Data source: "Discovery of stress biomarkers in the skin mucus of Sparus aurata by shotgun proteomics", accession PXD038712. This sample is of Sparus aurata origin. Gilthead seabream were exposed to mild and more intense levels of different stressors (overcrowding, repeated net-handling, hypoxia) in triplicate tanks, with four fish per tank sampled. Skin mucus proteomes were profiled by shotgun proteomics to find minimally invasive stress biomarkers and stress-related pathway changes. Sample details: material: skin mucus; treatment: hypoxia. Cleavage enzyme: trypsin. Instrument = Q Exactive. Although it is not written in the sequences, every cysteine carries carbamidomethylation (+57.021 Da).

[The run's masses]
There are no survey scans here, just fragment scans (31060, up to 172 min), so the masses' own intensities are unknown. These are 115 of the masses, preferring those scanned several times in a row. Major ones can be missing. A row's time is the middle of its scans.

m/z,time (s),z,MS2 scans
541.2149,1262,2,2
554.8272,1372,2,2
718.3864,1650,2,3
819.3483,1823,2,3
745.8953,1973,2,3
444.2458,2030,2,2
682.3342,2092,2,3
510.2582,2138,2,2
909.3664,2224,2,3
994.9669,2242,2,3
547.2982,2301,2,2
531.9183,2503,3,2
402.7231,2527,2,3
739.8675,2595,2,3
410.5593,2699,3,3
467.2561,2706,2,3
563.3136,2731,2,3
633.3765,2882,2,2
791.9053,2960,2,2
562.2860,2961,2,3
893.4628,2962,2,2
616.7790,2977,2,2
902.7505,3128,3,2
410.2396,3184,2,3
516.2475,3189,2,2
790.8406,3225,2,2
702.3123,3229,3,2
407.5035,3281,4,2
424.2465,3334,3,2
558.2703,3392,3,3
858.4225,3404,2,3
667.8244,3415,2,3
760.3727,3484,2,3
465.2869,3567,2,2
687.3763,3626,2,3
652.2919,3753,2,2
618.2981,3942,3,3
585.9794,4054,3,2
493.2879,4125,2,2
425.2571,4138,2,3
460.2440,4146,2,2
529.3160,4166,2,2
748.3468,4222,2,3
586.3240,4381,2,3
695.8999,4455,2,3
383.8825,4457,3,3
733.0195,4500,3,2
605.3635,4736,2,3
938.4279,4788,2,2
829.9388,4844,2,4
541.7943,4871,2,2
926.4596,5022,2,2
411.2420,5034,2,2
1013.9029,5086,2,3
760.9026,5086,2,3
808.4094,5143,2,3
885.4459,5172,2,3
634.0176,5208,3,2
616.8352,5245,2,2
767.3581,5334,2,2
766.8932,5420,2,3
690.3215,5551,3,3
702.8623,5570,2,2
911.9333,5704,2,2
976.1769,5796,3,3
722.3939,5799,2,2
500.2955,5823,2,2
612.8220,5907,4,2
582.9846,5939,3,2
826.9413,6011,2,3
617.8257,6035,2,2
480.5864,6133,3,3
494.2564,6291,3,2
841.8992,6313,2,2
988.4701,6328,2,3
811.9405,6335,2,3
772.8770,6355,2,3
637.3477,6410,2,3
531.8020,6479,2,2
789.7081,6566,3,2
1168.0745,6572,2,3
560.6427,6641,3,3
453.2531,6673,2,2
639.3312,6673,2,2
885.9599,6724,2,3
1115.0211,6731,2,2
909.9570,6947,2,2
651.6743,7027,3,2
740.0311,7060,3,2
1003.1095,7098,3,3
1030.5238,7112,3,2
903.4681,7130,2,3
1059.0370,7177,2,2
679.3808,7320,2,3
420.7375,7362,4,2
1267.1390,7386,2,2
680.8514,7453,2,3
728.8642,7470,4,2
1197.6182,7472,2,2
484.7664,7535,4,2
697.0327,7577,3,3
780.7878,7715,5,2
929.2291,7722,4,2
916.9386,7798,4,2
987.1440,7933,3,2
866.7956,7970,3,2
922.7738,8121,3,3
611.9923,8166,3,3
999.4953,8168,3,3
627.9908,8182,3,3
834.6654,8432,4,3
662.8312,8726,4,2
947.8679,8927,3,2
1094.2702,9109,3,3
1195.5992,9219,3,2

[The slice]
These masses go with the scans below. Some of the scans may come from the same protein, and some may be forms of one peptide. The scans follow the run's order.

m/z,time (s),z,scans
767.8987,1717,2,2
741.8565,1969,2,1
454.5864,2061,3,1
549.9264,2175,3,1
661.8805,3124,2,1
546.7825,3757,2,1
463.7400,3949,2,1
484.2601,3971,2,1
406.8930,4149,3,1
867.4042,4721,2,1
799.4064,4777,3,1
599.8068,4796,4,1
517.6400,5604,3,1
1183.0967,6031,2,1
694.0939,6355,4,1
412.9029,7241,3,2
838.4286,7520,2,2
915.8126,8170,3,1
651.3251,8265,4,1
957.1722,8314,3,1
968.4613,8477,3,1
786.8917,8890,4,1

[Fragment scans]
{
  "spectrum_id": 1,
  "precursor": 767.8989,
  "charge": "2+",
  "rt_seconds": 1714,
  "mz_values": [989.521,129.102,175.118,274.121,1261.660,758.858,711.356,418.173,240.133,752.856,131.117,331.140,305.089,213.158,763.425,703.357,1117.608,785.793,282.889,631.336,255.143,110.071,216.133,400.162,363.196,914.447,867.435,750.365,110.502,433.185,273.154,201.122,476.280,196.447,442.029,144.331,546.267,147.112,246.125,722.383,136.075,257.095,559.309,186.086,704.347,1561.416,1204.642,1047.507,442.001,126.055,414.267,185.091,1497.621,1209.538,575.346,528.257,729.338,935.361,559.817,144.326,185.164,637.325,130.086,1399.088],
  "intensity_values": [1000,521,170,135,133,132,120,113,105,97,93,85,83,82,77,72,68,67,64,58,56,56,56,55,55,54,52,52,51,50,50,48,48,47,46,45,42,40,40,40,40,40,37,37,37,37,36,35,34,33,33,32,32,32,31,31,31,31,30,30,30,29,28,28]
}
Assigned peaks: y1 +R 175.118, y3 +TS 363.196, y4 +I 476.280, y5 +V 575.346, y7 +ST 763.425, y9 +PE 989.521, y10 +K 1117.608, y10++ 559.309, y11 +S 1204.642, y12 +G 1261.660, y12++ 631.336, y13++ +C 711.356, b2 +LC 274.121, b3 +G 331.140, b4 +S 418.173, b5 +K 546.267, b12++ 637.325, b4-H2O 400.162, b5-H2O 528.257, a2 246.125, int. VI-CO 185.164, int. TV 201.122, int. VI 213.158, int. SK 216.133, int. GSK-H2O 255.143, int. GSK 273.154, int. CGS 305.089, int. CGSK 433.185
Putative peptide: LCGSKPESTVITSR
Confidence in the match: 99%
Lower-ranked matches: nothing close
Source protein: ST14 transmembrane serine protease matriptase b (LOC115584951, A0A671U7J8)

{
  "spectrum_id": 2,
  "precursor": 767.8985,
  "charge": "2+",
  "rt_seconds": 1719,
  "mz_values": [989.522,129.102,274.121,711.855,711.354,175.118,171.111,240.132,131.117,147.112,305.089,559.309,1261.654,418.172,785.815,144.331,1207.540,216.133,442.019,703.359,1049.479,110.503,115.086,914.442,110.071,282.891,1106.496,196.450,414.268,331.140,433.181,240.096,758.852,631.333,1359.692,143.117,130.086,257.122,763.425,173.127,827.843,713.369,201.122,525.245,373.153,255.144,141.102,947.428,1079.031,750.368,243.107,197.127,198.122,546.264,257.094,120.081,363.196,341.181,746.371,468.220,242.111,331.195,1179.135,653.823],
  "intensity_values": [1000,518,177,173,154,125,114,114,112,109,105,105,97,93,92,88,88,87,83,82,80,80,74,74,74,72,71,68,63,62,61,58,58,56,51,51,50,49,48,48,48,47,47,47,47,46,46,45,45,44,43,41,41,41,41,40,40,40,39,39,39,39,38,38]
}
Same precursor as scan 1 and at about the same time. Shared peaks include that scan's y1, y3, y7, y9, y10++, y12, y12++ and y13++.
Assigned peaks: y1 +R 175.118, y3 +TS 363.196, y7 763.425, y9 +PE 989.522, y10++ +K 559.309, y12 +GS 1261.654, y12++ 631.333, y13++ +C 711.354, b2 +LC 274.121, b3 +G 331.140, b4 +S 418.172, b5 +K 546.264, int. CGS 305.089, int. CGSK 433.181, y13++ isotope 711.855
Putative peptide: LCGSKPESTVITSR
Confidence in the match: 99%
Lower-ranked matches: nothing close
Source protein: ST14 transmembrane serine protease matriptase b (LOC115584951, A0A671U7J8)

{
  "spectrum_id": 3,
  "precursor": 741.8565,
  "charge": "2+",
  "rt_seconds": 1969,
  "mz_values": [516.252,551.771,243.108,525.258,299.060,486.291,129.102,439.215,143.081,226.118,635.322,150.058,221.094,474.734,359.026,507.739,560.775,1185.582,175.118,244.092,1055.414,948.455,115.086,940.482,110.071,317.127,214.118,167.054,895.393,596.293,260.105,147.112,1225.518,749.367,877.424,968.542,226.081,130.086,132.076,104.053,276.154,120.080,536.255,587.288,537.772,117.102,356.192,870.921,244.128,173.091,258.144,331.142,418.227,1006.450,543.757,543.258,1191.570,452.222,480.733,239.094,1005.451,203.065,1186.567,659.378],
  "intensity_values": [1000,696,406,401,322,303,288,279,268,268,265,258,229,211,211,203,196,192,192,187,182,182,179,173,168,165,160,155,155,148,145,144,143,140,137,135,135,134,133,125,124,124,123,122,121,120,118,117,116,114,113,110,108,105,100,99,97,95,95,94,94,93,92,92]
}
Assigned peaks: y1 +M 150.058, y2 +A 221.094, b2 +AA 143.081, b5 +QHQ 536.255, b6 +V 635.322, b7 +N 749.367, b8 +Q 877.424, b8++ 439.215, b9 +A 948.455, b9++ 474.734, b10++ +T 525.258, b11++ +A 560.775, b12 +A 1191.570, b12++ 596.293, b10-H2O++ 516.252, b11-H2O++ 551.771, b12-H2O++ 587.288, a2 115.086, int. AT 173.091, int. VN 214.118, int. ATA-H2O 226.118, int. NQ 243.108, int. ATA 244.128, M immonium 104.053, H immonium 110.071
Putative peptide: AAQHQVNQATAAAAM
Confidence in the match: 99%
Lower-ranked matches: nothing close
Source protein: Muscleblind-like splicing regulator 1 (MBNL1, A0A671Y1R1)

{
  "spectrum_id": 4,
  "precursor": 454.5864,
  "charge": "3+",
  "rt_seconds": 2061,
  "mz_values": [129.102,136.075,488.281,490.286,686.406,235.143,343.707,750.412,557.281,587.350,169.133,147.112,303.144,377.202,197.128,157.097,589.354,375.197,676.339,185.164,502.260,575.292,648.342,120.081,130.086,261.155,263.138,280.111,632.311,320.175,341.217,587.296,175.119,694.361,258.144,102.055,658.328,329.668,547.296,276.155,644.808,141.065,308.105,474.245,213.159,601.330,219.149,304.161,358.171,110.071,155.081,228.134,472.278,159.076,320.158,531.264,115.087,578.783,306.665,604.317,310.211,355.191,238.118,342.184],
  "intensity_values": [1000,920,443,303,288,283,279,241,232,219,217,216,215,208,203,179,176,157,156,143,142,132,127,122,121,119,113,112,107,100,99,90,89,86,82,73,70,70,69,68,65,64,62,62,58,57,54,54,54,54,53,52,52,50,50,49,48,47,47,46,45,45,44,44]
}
Assigned peaks: y1 +R 175.119, y2 +E 304.161, y3 +A 375.197, y4 +L 488.281, y5 +V 587.350, y3-NH3 358.171, E immonium 102.055, F immonium 120.081
Putative peptide: FSPTGSVVVLAER
Confidence in the match: 99%
Lower-ranked matches: nothing close
Source protein: Zinc finger and BTB domain containing 37 (ZBTB37, A0A671UHK0)

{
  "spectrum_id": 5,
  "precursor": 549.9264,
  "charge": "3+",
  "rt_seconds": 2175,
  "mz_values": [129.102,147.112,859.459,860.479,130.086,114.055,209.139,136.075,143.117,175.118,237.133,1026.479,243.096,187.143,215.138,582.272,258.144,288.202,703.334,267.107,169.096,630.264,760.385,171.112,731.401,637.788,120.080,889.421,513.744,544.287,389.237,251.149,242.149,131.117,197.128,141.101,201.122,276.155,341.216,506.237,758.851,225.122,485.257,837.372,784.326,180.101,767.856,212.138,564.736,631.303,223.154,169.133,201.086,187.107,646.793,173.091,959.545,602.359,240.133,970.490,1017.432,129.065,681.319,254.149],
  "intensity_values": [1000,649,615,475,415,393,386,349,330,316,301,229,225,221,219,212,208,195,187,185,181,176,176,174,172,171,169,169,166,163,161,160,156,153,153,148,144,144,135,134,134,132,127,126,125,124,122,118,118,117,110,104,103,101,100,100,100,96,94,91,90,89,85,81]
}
Assigned peaks: y1 +K 147.112, y2 +E 276.155, y3 +L 389.237, y7 760.385, y8 +E 889.421, y9 +H 1026.479, y9++ 513.744, y10++ +H 582.272, y11++ +E 646.793, y12++ +I 703.334, y13++ +E 767.856, b1 +[Acetyl]-A 114.055, b2 +E 243.096, b11++ 630.264, y1-H2O 129.102, y1-NH3 130.086, y2-H2O 258.144, y11-H2O++ 637.788, y13-H2O++ 758.851
Putative peptide: [Acetyl]-AEIEHHEGAQDLEK
Confidence in the match: 99%
Lower-ranked matches: nothing close
Source protein: Motile sperm domain containing 2 (MOSPD2, A0A671WBS9)

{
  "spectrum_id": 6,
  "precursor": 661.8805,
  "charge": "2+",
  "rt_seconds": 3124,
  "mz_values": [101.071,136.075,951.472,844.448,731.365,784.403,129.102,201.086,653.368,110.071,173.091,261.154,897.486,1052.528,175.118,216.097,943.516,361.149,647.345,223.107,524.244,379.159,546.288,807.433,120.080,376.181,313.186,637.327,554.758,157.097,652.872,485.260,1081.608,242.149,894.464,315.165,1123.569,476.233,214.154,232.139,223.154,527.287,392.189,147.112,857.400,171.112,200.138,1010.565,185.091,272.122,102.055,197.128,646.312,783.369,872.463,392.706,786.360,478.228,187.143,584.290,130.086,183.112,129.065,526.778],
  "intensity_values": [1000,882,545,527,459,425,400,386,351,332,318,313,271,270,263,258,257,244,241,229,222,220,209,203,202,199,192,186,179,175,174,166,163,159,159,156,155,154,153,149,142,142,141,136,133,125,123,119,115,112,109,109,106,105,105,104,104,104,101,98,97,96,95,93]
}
Assigned peaks: y1 +R 175.118, y6 647.345, y7 +H 784.403, y7++ 392.706, y8 +L 897.486, y9 +L 1010.565, y10 +A 1081.608, b2 +QL 242.149, b3 +A 313.186, a1 101.071, a2 214.154, parent-H2O++ 652.872, parent-NH3++ 653.368, H immonium 110.071
Putative peptide: QLALLHTNSAVR
Confidence in the match: 99%
Lower-ranked matches: nothing close
Source protein: Eukaryotic translation initiation factor 3 subunit I (EIF3I, A0A671THB7)
Probably mixed in: YSQVLANGLDNK (2+, m/z 661.34): y1 147.112, y2 261.154, y3 376.181, b3 379.159, b4 478.228, y5 546.288, y7 731.365, y8 844.448, y9 943.516

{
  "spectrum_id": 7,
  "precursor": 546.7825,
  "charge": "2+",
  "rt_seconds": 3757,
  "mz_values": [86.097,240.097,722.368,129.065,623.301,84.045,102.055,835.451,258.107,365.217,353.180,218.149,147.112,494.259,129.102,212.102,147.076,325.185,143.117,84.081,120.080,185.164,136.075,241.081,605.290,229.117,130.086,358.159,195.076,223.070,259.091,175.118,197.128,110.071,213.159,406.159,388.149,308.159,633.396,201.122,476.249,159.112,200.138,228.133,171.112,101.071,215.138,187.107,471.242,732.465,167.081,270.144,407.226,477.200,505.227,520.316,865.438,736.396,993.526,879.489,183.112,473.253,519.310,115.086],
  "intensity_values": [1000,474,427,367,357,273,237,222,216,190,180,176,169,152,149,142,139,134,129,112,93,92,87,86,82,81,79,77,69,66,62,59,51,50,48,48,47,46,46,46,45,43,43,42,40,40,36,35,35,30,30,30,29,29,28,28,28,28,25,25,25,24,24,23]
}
Assigned peaks: y1 +K 147.112, y2 +A 218.149, y3 +F 365.217, y4 +E 494.259, y5 +E 623.301, y6 +V 722.368, y7 +I 835.451, b2 +EQ 258.107, y1-H2O 129.102, y1-NH3 130.086, y2-H2O 200.138, y2-NH3 201.122, y4-H2O 476.249, y5-H2O 605.290, y8-H2O++ 473.253, b2-H2O 240.097, b2-NH3 241.081, b3-H2O 353.180, a1 102.055, int. IV-CO 185.164, int. IV 213.159, int. VE 229.117, int. EE 259.091, int. VEE 358.159, int. EEF-H2O 388.149, int. EEF 406.159, int. IVEE 471.242, int. VEEF 505.227, E-H2O immonium 84.045, K-NH3 immonium 84.081, L/I immonium 86.097, Q immonium 101.071, F immonium 120.080
Putative peptide: EQIVEEFAK
Confidence in the match: 99%
Lower-ranked matches: nothing close
Source protein: a variant or close relative of Synaptotagmin binding, cytoplasmic RNA interacting protein (SYNCRIP, A0A671U0E9)

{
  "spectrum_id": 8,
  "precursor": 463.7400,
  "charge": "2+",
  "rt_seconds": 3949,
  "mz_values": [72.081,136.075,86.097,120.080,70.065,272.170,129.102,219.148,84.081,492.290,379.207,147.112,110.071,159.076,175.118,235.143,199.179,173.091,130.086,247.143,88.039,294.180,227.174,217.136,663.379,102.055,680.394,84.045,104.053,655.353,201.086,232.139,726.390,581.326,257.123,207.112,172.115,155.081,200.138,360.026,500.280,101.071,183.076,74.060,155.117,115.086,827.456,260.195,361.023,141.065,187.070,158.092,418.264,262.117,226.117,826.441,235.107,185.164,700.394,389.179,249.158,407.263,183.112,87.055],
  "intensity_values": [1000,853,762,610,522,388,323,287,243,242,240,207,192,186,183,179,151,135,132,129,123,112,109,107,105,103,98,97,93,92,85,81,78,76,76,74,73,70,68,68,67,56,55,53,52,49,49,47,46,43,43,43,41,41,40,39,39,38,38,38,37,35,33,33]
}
Assigned peaks: y1 +R 175.118, y2 +G 232.139, y3 +F 379.207, y4 +L 492.290, y5 +Y 655.353, y6 +A 726.390, b2 +EA 201.086, y1-NH3 158.092, b2-H2O 183.076, a1 102.055, a2 173.091, E-H2O immonium 84.045, L/I immonium 86.097, F immonium 120.080, Y immonium 136.075
Putative peptide: EAAYLFGR
Confidence in the match: 99%
Lower-ranked matches: nothing close
Source protein: Clustered mitochondria protein homolog (si:ch211-166a6.5, A0A671VX12)

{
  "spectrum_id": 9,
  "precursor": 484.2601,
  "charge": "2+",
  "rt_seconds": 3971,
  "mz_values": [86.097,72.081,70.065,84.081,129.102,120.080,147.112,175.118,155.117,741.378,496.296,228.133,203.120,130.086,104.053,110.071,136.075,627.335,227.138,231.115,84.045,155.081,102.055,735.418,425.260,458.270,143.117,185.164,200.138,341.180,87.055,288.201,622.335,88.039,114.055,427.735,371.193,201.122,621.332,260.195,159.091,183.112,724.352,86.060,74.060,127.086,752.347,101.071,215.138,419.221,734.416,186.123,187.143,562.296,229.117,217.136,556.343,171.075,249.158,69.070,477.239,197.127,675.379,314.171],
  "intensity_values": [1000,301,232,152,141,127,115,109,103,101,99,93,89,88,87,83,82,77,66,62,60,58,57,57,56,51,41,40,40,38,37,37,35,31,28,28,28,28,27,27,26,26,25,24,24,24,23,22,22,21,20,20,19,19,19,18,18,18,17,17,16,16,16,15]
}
Assigned peaks: y1 +R 175.118, y2 +I 288.201, y3 +H 425.260, y4 +A 496.296, y5 +M 627.335, y5++ 314.171, y6 +N 741.378, y6++ 371.193, y7++ +L 427.735, b1 +[Acetyl]-A 114.055, b2 +L 227.138, b3 +N 341.180, y6-NH3 724.352, y7-NH3++ 419.221, a1 86.060, int. LN-CO 200.138, int. LN 228.133, L/I immonium 86.097, N immonium 87.055, M immonium 104.053, H immonium 110.071
Putative peptide: [Acetyl]-ALNMAHIR
Confidence in the match: 99%
Lower-ranked matches: nothing close
Source protein: Muscleblind-like splicing regulator 1 (MBNL1, A0A671Y1R1)

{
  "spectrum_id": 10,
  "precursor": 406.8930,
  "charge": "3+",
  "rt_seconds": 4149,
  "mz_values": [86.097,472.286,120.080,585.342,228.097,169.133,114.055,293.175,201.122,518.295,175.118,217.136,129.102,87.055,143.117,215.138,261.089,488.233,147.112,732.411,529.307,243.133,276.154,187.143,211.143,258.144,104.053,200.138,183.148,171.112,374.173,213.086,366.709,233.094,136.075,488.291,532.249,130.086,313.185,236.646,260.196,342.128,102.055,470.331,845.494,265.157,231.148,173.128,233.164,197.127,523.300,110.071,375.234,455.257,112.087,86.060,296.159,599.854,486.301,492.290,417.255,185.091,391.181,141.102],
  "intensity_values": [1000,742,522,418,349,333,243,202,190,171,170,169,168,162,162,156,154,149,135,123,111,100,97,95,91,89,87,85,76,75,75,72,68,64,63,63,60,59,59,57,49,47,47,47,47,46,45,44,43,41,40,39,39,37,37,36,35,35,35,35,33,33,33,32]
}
Assigned peaks: y1 +R 175.118, y3 +NK 417.255, y4 +A 488.291, y5 +P 585.342, y5++ 293.175, y6 +F 732.411, y6++ 366.709, y7 +L 845.494, b3 +LME 374.173, a2 217.136, L/I immonium 86.097, N immonium 87.055, E immonium 102.055, M immonium 104.053, R-NH3 immonium 112.087, F immonium 120.080
Putative peptide: LMELFPANKR
Confidence in the match: 99%
Lower-ranked matches: nothing close
Source protein: Basic leucine zipper and W2 domains 1a (BZW1, A0A671YW85)

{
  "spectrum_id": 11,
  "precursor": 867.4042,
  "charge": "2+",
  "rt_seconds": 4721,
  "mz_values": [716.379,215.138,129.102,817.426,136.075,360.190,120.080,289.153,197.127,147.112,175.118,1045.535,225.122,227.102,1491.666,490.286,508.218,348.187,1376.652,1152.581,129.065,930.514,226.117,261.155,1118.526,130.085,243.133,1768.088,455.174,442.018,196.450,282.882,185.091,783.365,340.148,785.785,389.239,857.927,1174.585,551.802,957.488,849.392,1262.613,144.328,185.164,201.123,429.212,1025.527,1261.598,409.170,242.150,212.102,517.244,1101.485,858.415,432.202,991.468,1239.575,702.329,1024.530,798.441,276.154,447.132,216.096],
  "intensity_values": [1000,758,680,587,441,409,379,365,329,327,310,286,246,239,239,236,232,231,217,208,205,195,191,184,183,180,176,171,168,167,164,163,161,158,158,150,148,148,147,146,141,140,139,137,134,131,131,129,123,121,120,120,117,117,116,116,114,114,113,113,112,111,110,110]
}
Assigned peaks: y1 +K 147.112, y2 +E 276.154, y3 +L 389.239, y4 +T 490.286, y6 +PE 716.379, y7 +T 817.426, y8 +I 930.514, y9 +D 1045.535, y10 +E 1174.585, y11 +S 1261.598, y12 +D 1376.652, y13 +D 1491.666, b2 +EI 243.133, y1-H2O 129.102, y1-NH3 130.085, b2-H2O 225.122, b3-H2O 340.148, b4-H2O 455.174, a2 215.138, int. DDSE 447.132
Putative peptide: EIDDSEDITPETLEK
Confidence in the match: 99%
Lower-ranked matches: nothing close
Source protein: Sterile alpha motif domain-containing protein 9-like (LOC115590502, A0A671XD47)

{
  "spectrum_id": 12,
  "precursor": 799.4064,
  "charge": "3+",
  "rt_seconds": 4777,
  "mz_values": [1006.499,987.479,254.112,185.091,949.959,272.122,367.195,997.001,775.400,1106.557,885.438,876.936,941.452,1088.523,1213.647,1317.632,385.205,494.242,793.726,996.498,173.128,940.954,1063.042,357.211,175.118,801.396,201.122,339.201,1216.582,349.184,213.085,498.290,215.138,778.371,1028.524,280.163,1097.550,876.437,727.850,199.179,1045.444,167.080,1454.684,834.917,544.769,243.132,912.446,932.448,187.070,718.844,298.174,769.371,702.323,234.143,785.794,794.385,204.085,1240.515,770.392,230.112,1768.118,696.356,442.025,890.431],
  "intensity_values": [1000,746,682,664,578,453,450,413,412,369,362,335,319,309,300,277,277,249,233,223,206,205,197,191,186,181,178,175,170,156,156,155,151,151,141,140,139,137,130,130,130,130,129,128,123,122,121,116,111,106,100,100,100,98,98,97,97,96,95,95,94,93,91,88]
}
Assigned peaks: y7 775.400, y8 +D 890.431, y9 +P 987.479, y9++ 494.242, y10 +T 1088.523, y10++ 544.769, y11 +Q 1216.582, y12 +T 1317.632, y13 +H 1454.684, y13++ 727.850, y14++ +T 778.371, y15++ +L 834.917, y16++ +T 885.438, y17++ +E 949.959, y18++ +L 1006.499, y19++ +I 1063.042, y20++ +S 1106.557, y21+++ +P 770.392, b2 +SP 185.091, b3 +S 272.122, b4 +I 385.205, b5 +L 498.290, y13-H2O++ 718.844, y14-H2O++ 769.371, y16-H2O++ 876.437, y17-H2O++ 940.954, y17-NH3++ 941.452, y20-H2O++ 1097.550, b2-H2O 167.080, b3-H2O 254.112, b4-H2O 367.195, b13-H2O++ 696.356, a4 357.211, parent-NH3+++ 793.726, int. SI-CO 173.128, int. SI 201.122, int. PD 213.085, int. TL 215.138, int. TQ 230.112, int. LE 243.132, int. PSI-H2O 280.163, int. PSI 298.174
Putative peptide: SPSILETLTHTQTPDSSSPNRK
Confidence in the match: 99%
Lower-ranked matches: nothing close
Source protein: Clustered mitochondria protein homolog (si:ch211-166a6.5, A0A671VX12)

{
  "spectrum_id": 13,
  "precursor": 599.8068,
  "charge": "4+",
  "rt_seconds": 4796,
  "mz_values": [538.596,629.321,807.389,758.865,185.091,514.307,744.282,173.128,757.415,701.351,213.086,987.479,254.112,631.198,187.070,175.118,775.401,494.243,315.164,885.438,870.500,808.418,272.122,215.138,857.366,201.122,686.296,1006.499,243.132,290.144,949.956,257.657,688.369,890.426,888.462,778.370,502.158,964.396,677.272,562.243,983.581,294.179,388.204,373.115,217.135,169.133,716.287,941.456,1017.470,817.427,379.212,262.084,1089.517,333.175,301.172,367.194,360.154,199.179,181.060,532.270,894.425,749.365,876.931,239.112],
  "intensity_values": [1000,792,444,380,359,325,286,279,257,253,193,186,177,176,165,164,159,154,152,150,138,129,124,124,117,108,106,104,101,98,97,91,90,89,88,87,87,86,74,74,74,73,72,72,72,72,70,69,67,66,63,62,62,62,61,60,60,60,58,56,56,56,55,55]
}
Same neutral mass as scan 12, at another charge and at about the same time. The peaks in common include scan 12's y7, y8, y9, y9++, y14++, y16++, y17++ and y18++.
Assigned peaks: y4 514.307, y4++ 257.657, y5++ +S 301.172, y6 +S 688.369, y7 +S 775.401, y7++ 388.204, y8 +D 890.426, y9 +P 987.479, y9++ 494.243, y14++ 778.370, y16++ +TL 885.438, y17++ +E 949.956, y18++ +L 1006.499, b2 +SP 185.091, b3 +S 272.122, y16-NH3++ 876.931, b3-H2O 254.112, b4-H2O 367.194
Putative peptide: SPSILETLTHTQTPDSSSPNRK
Confidence in the match: 99%
Lower-ranked matches: nothing close
Source protein: Clustered mitochondria protein homolog (si:ch211-166a6.5, A0A671VX12)

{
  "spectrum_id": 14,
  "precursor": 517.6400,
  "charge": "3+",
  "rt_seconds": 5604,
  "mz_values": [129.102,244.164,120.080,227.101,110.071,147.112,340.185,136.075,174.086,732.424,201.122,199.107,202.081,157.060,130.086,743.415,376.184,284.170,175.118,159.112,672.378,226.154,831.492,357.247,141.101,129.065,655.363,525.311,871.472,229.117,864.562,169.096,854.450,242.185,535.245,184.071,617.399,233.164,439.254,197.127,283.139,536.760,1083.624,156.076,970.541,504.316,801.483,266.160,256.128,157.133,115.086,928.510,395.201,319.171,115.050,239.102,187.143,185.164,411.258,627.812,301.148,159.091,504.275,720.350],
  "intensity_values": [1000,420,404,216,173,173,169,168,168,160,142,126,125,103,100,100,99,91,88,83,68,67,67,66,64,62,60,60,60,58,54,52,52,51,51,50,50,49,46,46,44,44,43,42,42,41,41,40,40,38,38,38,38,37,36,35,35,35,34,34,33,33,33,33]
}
Assigned peaks: y1 +K 147.112, y2 +H 284.170, y4 +IQ 525.311, y5 +F 672.378, y6 +A 743.415, y7 +Q 871.472, y8 +V 970.541, y9 +L 1083.624, y11++ +PE 655.363, b2 +LK 242.185, y1-H2O 129.102, y1-NH3 130.086, y2-H2O 266.160, y3-NH3 395.201, y7-NH3 854.450, int. PEL 340.185, int. PELV 439.254, H immonium 110.071, F immonium 120.080
Putative peptide: LKPELVQAFIQHK
Confidence in the match: 99%
Lower-ranked matches: nothing close
Source protein: Clustered mitochondria protein homolog (si:ch211-166a6.5, A0A671VX12)
Probably mixed in: NSVDLFLPK (2+, m/z 516.79): b2 202.081, y2 244.164, b3 301.148, y3 357.247, y4 504.316, y5 617.399, y6 732.424, y7 831.492

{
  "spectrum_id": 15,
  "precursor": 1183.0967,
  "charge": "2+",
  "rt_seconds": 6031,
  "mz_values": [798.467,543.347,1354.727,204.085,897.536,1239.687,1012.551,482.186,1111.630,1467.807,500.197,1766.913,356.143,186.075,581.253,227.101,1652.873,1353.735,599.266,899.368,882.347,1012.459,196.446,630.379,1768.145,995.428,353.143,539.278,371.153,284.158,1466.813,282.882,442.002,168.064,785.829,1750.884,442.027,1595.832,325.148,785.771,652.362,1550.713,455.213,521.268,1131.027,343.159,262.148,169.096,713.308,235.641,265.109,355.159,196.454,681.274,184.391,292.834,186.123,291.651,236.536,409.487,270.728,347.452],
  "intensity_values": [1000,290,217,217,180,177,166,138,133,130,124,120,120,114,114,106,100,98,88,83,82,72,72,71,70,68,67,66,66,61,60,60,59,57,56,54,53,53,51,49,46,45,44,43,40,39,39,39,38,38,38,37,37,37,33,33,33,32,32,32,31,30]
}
Assigned peaks: y5 543.347, y6 +S 630.379, y8 +PA 798.467, y9 +V 897.536, y10 +D 1012.551, y11 +V 1111.630, y13 +GA 1239.687, y14 +N 1353.735, y15 +I 1466.813, y17 +GE 1652.873, y18 +N 1766.913, b4 371.153, b5 +E 500.197, b6 +V 599.266, b7 +N 713.308, b9 +GE 899.368, b10 +I 1012.459, b4-H2O 353.143, b5-H2O 482.186, b6-H2O 581.253, b9-NH3 882.347, b10-NH3 995.428, a4 343.159, int. PA 169.096, int. PE 227.101, int. PSV 284.158, int. PEE 356.143, int. PEEV 455.213, int. PASPSV 539.278
Putative peptide: SGPEEVNGEINGAVDVPASPSVLK
Confidence in the match: 99%
Lower-ranked matches: nothing close
Source protein: Clustered mitochondria protein homolog (si:ch211-166a6.5, A0A671VX12)

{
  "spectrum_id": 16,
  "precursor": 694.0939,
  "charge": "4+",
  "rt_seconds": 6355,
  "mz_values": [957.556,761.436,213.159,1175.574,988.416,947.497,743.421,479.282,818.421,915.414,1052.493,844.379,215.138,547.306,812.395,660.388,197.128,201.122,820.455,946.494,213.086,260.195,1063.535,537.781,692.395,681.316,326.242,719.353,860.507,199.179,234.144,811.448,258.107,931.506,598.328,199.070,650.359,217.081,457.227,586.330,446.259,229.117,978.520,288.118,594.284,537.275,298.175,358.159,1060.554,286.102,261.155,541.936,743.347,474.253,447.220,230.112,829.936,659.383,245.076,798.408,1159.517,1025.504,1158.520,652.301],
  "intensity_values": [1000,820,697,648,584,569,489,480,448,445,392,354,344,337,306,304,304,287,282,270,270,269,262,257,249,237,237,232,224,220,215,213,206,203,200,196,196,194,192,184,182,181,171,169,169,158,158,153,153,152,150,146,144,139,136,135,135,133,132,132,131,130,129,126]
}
Assigned peaks: y2 +IK 260.195, y4 +GE 446.259, y5 +T 547.306, y6 +L 660.388, y7 +T 761.436, y8 +V 860.507, y9 +P 957.556, y9++ 479.282, y7-H2O 743.421, int. AGE 258.107, int. GET 288.118, int. PVT 298.175
Putative peptide: GAGETTGVVHFEQESESAPVTLTGEIK
Confidence in the match: 90%
Lower-ranked matches: nothing close
Source protein: Superoxide dismutase [Cu-Zn] (Cu-Zn-SOD, M9NZV8)

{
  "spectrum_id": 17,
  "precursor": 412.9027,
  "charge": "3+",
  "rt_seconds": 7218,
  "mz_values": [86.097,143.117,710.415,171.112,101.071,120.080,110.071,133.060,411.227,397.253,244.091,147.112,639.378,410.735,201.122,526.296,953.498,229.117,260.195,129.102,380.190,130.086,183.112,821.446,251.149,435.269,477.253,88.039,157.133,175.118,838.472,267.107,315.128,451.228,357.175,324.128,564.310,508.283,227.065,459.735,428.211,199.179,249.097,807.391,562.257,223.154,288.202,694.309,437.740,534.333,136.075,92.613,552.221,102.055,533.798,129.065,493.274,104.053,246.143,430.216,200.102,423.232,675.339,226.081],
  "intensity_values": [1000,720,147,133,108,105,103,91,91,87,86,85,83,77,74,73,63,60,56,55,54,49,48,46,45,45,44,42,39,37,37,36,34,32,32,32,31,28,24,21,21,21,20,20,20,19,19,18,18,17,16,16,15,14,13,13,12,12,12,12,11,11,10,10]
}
Assigned peaks: y1 +K 147.112, y2 +L 260.195, y3 +H 397.253, y4 +E 526.296, y5 +L 639.378, y6 +A 710.415, y7 +Q 838.472, y8 +D 953.498, y8++ 477.253, y9++ +L 533.798, b2 +GL 171.112, y1-H2O 129.102, y1-NH3 130.086, y4-H2O 508.283, y7-NH3 821.446, y7-H2O++ 410.735, y7-NH3++ 411.227, a2 143.117, int. QA 200.102, int. LD-CO 201.122, int. HL-CO 223.154, int. LD 229.117, int. DQ 244.091, int. EH-H2O 249.097, int. HL 251.149, int. EH 267.107, int. DQA 315.128, int. LDQ 357.175, int. LEH 380.190, int. LDQA 428.211, int. ALEH 451.228, int. LEHL 493.274, L/I immonium 86.097, D immonium 88.039, Q immonium 101.071, E immonium 102.055, H immonium 110.071
Putative peptide: GLLDQALEHLK
Confidence in the match: 99%
Lower-ranked matches: nothing close
Source protein: Clustered mitochondria protein homolog (si:ch211-166a6.5, A0A671VX12)

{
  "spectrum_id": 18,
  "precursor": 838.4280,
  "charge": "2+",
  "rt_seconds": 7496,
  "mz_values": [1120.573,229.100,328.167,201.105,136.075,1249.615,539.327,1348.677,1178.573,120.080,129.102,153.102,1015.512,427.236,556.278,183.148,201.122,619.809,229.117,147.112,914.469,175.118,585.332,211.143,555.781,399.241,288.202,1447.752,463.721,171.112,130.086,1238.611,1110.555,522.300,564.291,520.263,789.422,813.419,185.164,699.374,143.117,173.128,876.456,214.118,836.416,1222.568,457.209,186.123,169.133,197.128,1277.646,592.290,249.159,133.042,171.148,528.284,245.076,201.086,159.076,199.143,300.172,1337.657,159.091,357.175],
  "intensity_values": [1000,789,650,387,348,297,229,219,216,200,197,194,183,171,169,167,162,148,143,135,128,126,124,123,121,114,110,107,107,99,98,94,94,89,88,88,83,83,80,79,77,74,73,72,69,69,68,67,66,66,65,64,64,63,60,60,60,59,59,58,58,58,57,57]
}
Assigned peaks: -
Putative peptide: no confident match

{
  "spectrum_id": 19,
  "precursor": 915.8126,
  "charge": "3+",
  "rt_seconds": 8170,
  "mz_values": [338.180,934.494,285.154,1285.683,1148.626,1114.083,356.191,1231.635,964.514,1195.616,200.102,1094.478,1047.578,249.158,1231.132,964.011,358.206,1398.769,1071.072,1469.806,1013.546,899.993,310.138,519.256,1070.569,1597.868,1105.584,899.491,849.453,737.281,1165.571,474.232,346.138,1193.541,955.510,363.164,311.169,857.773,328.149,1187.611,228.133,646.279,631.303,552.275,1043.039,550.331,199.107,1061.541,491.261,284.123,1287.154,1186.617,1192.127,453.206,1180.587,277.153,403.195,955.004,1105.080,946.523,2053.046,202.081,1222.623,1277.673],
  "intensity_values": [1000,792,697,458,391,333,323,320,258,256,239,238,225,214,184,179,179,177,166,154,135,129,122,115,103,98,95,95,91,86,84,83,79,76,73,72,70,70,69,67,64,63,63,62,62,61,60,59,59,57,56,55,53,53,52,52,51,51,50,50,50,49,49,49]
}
Assigned peaks: y2 +YR 338.180, y3 +D 453.206, y4 +V 552.275, y8 934.494, y9 +L 1047.578, y10 +T 1148.626, y11 +H 1285.683, y12 +L 1398.769, y13 +A 1469.806, y14 +Q 1597.868, y16++ +SL 899.491, y17++ +E 964.011, y18++ +V 1013.546, y19++ +N 1070.569, y20++ +S 1114.083, y21++ +Y 1195.616, y22++ +A 1231.132, b3 +GVQ 285.154, b4 +A 356.191, b5 +Y 519.256, y20-H2O++ 1105.080, y21-H2O++ 1186.617, y22-NH3++ 1222.623, a5 491.261, int. PT 199.107, int. QA 200.102, int. SN 202.081, int. VQ 228.133, int. QAY 363.164, y16++ isotope 899.993, y17++ isotope 964.514, y19++ isotope 1071.072, y20-H2O++ isotope 1105.584, y22++ isotope 1231.635
Putative peptide: GVQAYSNVESLQALHTLPTAIVDYR
Confidence in the match: 99%
Lower-ranked matches: nothing close
Source protein: Clustered mitochondria protein homolog (si:ch211-166a6.5, A0A671VX12)

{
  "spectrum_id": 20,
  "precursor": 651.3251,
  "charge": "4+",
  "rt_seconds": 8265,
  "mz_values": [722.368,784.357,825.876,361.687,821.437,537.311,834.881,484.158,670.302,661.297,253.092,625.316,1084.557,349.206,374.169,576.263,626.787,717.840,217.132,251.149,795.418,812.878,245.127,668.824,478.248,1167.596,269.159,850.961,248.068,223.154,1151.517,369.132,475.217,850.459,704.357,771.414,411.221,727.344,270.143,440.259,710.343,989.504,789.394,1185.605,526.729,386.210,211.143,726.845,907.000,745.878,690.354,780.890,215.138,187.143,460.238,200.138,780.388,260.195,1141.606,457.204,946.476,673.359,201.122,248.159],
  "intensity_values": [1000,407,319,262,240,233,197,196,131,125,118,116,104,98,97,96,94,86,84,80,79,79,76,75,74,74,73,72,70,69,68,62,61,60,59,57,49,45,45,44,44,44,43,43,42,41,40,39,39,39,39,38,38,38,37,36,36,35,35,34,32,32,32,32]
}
Assigned peaks: y2 +TK 248.159, y3 +T 349.206, y4 +E 478.248, y5 +F 625.316, y6 +P 722.368, y6++ 361.687, y7 +V 821.437, y7++ 411.221, b3 +ACH 369.132, b4 +D 484.158, b9++ 526.729, b10 +V 1151.517, b10++ 576.263, b11++ +T 626.787, b12++ +S 670.302, b13++ +L 726.845, b14++ +D 784.357, b15++ +T 834.881, y4-H2O 460.238, y6-H2O 704.357, b12-H2O++ 661.297, b13-H2O++ 717.840, b15-H2O++ 825.876, int. TI-CO 187.143, int. VT 201.122, int. TI 215.138, int. PF-CO 217.132, int. PF 245.127, int. HD 253.092, int. PFE 374.169, int. PFET 475.217, b13++ isotope 727.344
Putative peptide: ACHDPSDRLVTSLDTIVPFETTK
Confidence in the match: 99%
Lower-ranked matches: nothing close
Source protein: Propionyl-CoA carboxylase beta chain, mitochondrial (PCCB, A0A671WPX5)

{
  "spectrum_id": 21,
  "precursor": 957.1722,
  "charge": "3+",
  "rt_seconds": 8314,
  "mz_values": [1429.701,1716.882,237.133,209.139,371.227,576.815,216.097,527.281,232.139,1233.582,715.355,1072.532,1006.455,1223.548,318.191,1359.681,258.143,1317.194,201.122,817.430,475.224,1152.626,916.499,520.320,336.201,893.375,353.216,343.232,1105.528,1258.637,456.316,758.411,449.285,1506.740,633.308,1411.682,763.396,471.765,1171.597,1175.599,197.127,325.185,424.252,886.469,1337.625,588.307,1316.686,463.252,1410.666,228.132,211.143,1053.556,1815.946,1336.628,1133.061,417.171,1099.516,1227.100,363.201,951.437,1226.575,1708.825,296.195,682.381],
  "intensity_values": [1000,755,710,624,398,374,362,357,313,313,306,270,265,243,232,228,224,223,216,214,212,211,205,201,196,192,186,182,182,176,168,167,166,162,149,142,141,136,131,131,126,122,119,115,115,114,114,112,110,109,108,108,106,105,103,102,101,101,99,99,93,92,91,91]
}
Assigned peaks: y2 +GR 232.139, y5 +GAD 475.224, y6 +L 588.307, y8 +GL 758.411, y9 +Q 886.469, y11 +DA 1072.532, y12 +V 1171.597, y13 +S 1258.637, y14 +T 1359.681, y15 +F 1506.740, y17 +PL 1716.882, y18 +V 1815.946, y26++ 1316.686, b2 +HV 237.133, b3 +V 336.201, b4 +L 449.285, b5 +A 520.320, b9++ 463.252, b10 +Q 1053.556, b10++ 527.281, b11 +V 1152.626, b11++ 576.815, b3-H2O 318.191, a2 209.139, int. VP 197.127, int. PL 211.143, int. QV 228.132, int. QVP 325.185, int. PNGHQV 633.308, y26++ isotope 1317.194
Putative peptide: HVVLAPNGHQVPLFTSVDAQGLLGADGR selected as M+1
Confidence in the match: 90%
Lower-ranked matches: nothing close
Source protein: Clustered mitochondria protein homolog (si:ch211-166a6.5, A0A671VX12)

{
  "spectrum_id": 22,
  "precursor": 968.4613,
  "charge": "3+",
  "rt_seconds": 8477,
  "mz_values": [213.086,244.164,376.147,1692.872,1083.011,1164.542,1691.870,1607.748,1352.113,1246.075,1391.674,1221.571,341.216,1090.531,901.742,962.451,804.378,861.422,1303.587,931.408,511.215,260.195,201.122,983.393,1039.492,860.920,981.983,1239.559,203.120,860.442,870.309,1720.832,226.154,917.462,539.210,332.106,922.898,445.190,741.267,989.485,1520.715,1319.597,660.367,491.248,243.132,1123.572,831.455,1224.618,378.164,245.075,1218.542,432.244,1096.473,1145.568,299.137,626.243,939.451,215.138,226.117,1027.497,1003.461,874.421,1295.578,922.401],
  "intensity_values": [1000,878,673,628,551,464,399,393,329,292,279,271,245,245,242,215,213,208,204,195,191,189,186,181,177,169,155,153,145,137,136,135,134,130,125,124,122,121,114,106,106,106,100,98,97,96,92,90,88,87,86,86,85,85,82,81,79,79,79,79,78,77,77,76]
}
Assigned peaks: y2 +IK 260.195, y5 +RDE 660.367, y7 +AE 860.442, y8 +E 989.485, y9 +T 1090.531, y10 +M 1221.571, y12 +GL 1391.674, y13 +E 1520.715, y14 +S 1607.748, y14++ 804.378, y15 +I 1720.832, y15++ 860.920, y16++ +L 917.462, y17++ +E 981.983, y18++ +D 1039.492, y19++ +S 1083.011, y20++ +Y 1164.542, y21++ +Y 1246.075, y22++ +D 1303.587, y23++ +P 1352.113, y23+++ 901.742, b2 +SI 201.122, parent-H2O+++ 962.451, int. SDE 332.106, int. PDY 376.147, int. SDEL 445.190, int. PDYY 539.210, int. PDYYS 626.243, int. PDYYSD 741.267, y15++ isotope 861.422
Putative peptide: SIPDYYSDELISEGLMTEAERDEIK
Confidence in the match: 90%
Lower-ranked matches: nothing close
Source protein: 2-oxoadipate dehydrogenase complex component E1 (DHTKD1, A0A671UZF0)

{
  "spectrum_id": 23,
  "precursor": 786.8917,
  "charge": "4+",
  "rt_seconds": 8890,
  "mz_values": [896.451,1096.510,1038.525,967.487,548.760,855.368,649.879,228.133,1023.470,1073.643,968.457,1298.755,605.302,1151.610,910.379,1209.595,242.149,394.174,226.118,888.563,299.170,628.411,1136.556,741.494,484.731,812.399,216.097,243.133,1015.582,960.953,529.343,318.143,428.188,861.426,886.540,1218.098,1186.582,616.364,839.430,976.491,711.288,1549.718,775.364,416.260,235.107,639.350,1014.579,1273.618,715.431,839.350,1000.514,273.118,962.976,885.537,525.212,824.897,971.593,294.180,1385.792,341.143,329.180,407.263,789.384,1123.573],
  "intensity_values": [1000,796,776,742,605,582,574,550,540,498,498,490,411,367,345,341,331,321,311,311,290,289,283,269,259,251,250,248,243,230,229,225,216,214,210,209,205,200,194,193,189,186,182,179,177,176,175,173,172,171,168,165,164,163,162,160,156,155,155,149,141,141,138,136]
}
Assigned peaks: y3 +CSK 394.174, y4 +M 525.212, y5 +W 711.288, y6 +Q 839.350, y7 +A 910.379, y8 +L 1023.470, y9 +L 1136.556, y10 +H 1273.618, y16++ 962.976, y21++ 1218.098, y21+++ 812.399, y22+++ +F 861.426, b2 +LN 228.133, b3 +T 329.180, int. PEN 341.143
Putative peptide: LNTSFFGPENLHTALTQHLLAQWMCSK
Confidence in the match: 99%
Lower-ranked matches: nothing close
Source protein: Clustered mitochondria protein homolog (si:ch211-166a6.5, A0A671VX12)
Probably mixed in: NAIEDGSVVSGAGALEVAVADALVK (3+, m/z 785.75): b3 299.170, y6 616.364, y7 715.431, y9 885.537, y10 1014.579

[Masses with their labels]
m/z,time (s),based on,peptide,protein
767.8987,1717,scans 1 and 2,LCGSKPESTVITSR,ST14 transmembrane serine protease matriptase b (A0A671U7J8)
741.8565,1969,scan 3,AAQHQVNQATAAAAM,MBNL1
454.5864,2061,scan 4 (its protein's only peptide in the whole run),FSPTGSVVVLAER,ZBTB37 (rests on one peptide)
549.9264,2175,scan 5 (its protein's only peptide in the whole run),[Acetyl]-AEIEHHEGAQDLEK,MOSPD2 (rests on one peptide)
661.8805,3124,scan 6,QLALLHTNSAVR,EIF3I
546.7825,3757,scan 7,EQIVEEFAK,a variant or close relative of SYNCRIP
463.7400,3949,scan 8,EAAYLFGR,si:ch211-166a6.5
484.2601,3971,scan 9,[Acetyl]-ALNMAHIR,MBNL1
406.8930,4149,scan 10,LMELFPANKR,BZW1
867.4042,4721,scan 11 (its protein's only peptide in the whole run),EIDDSEDITPETLEK,Sterile alpha motif domain-containing protein 9-like (A0A671XD47) (rests on one peptide)
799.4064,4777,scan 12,SPSILETLTHTQTPDSSSPNRK,si:ch211-166a6.5
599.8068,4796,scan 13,SPSILETLTHTQTPDSSSPNRK,si:ch211-166a6.5
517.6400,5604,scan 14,LKPELVQAFIQHK,si:ch211-166a6.5
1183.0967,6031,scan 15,SGPEEVNGEINGAVDVPASPSVLK,si:ch211-166a6.5
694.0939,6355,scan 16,GAGETTGVVHFEQESESAPVTLTGEIK,Cu-Zn-SOD
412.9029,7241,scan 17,GLLDQALEHLK,si:ch211-166a6.5
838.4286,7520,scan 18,unknown,-
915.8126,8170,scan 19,GVQAYSNVESLQALHTLPTAIVDYR,si:ch211-166a6.5
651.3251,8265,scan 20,ACHDPSDRLVTSLDTIVPFETTK,PCCB
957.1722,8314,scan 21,HVVLAPNGHQVPLFTSVDAQGLLGADGR selected as M+1,si:ch211-166a6.5
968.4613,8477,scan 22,SIPDYYSDELISEGLMTEAERDEIK,DHTKD1
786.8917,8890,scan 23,LNTSFFGPENLHTALTQHLLAQWMCSK,si:ch211-166a6.5

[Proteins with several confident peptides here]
- Scans 3 and 9: 2 peptides of Muscleblind-like splicing regulator 1 (MBNL1, A0A671Y1R1). These scans cover residues 2-9 and 329-343 of its 473 residues.
- Scans 8, 12, 13, 14, 15, 17, 19, 21 and 23: 8 peptides of Clustered mitochondria protein homolog (si:ch211-166a6.5, A0A671VX12). These scans cover residues 143-164, 441-465, 527-554, 626-638, 961-979, 1098-1124 and 1342-1365 of its 1405 residues.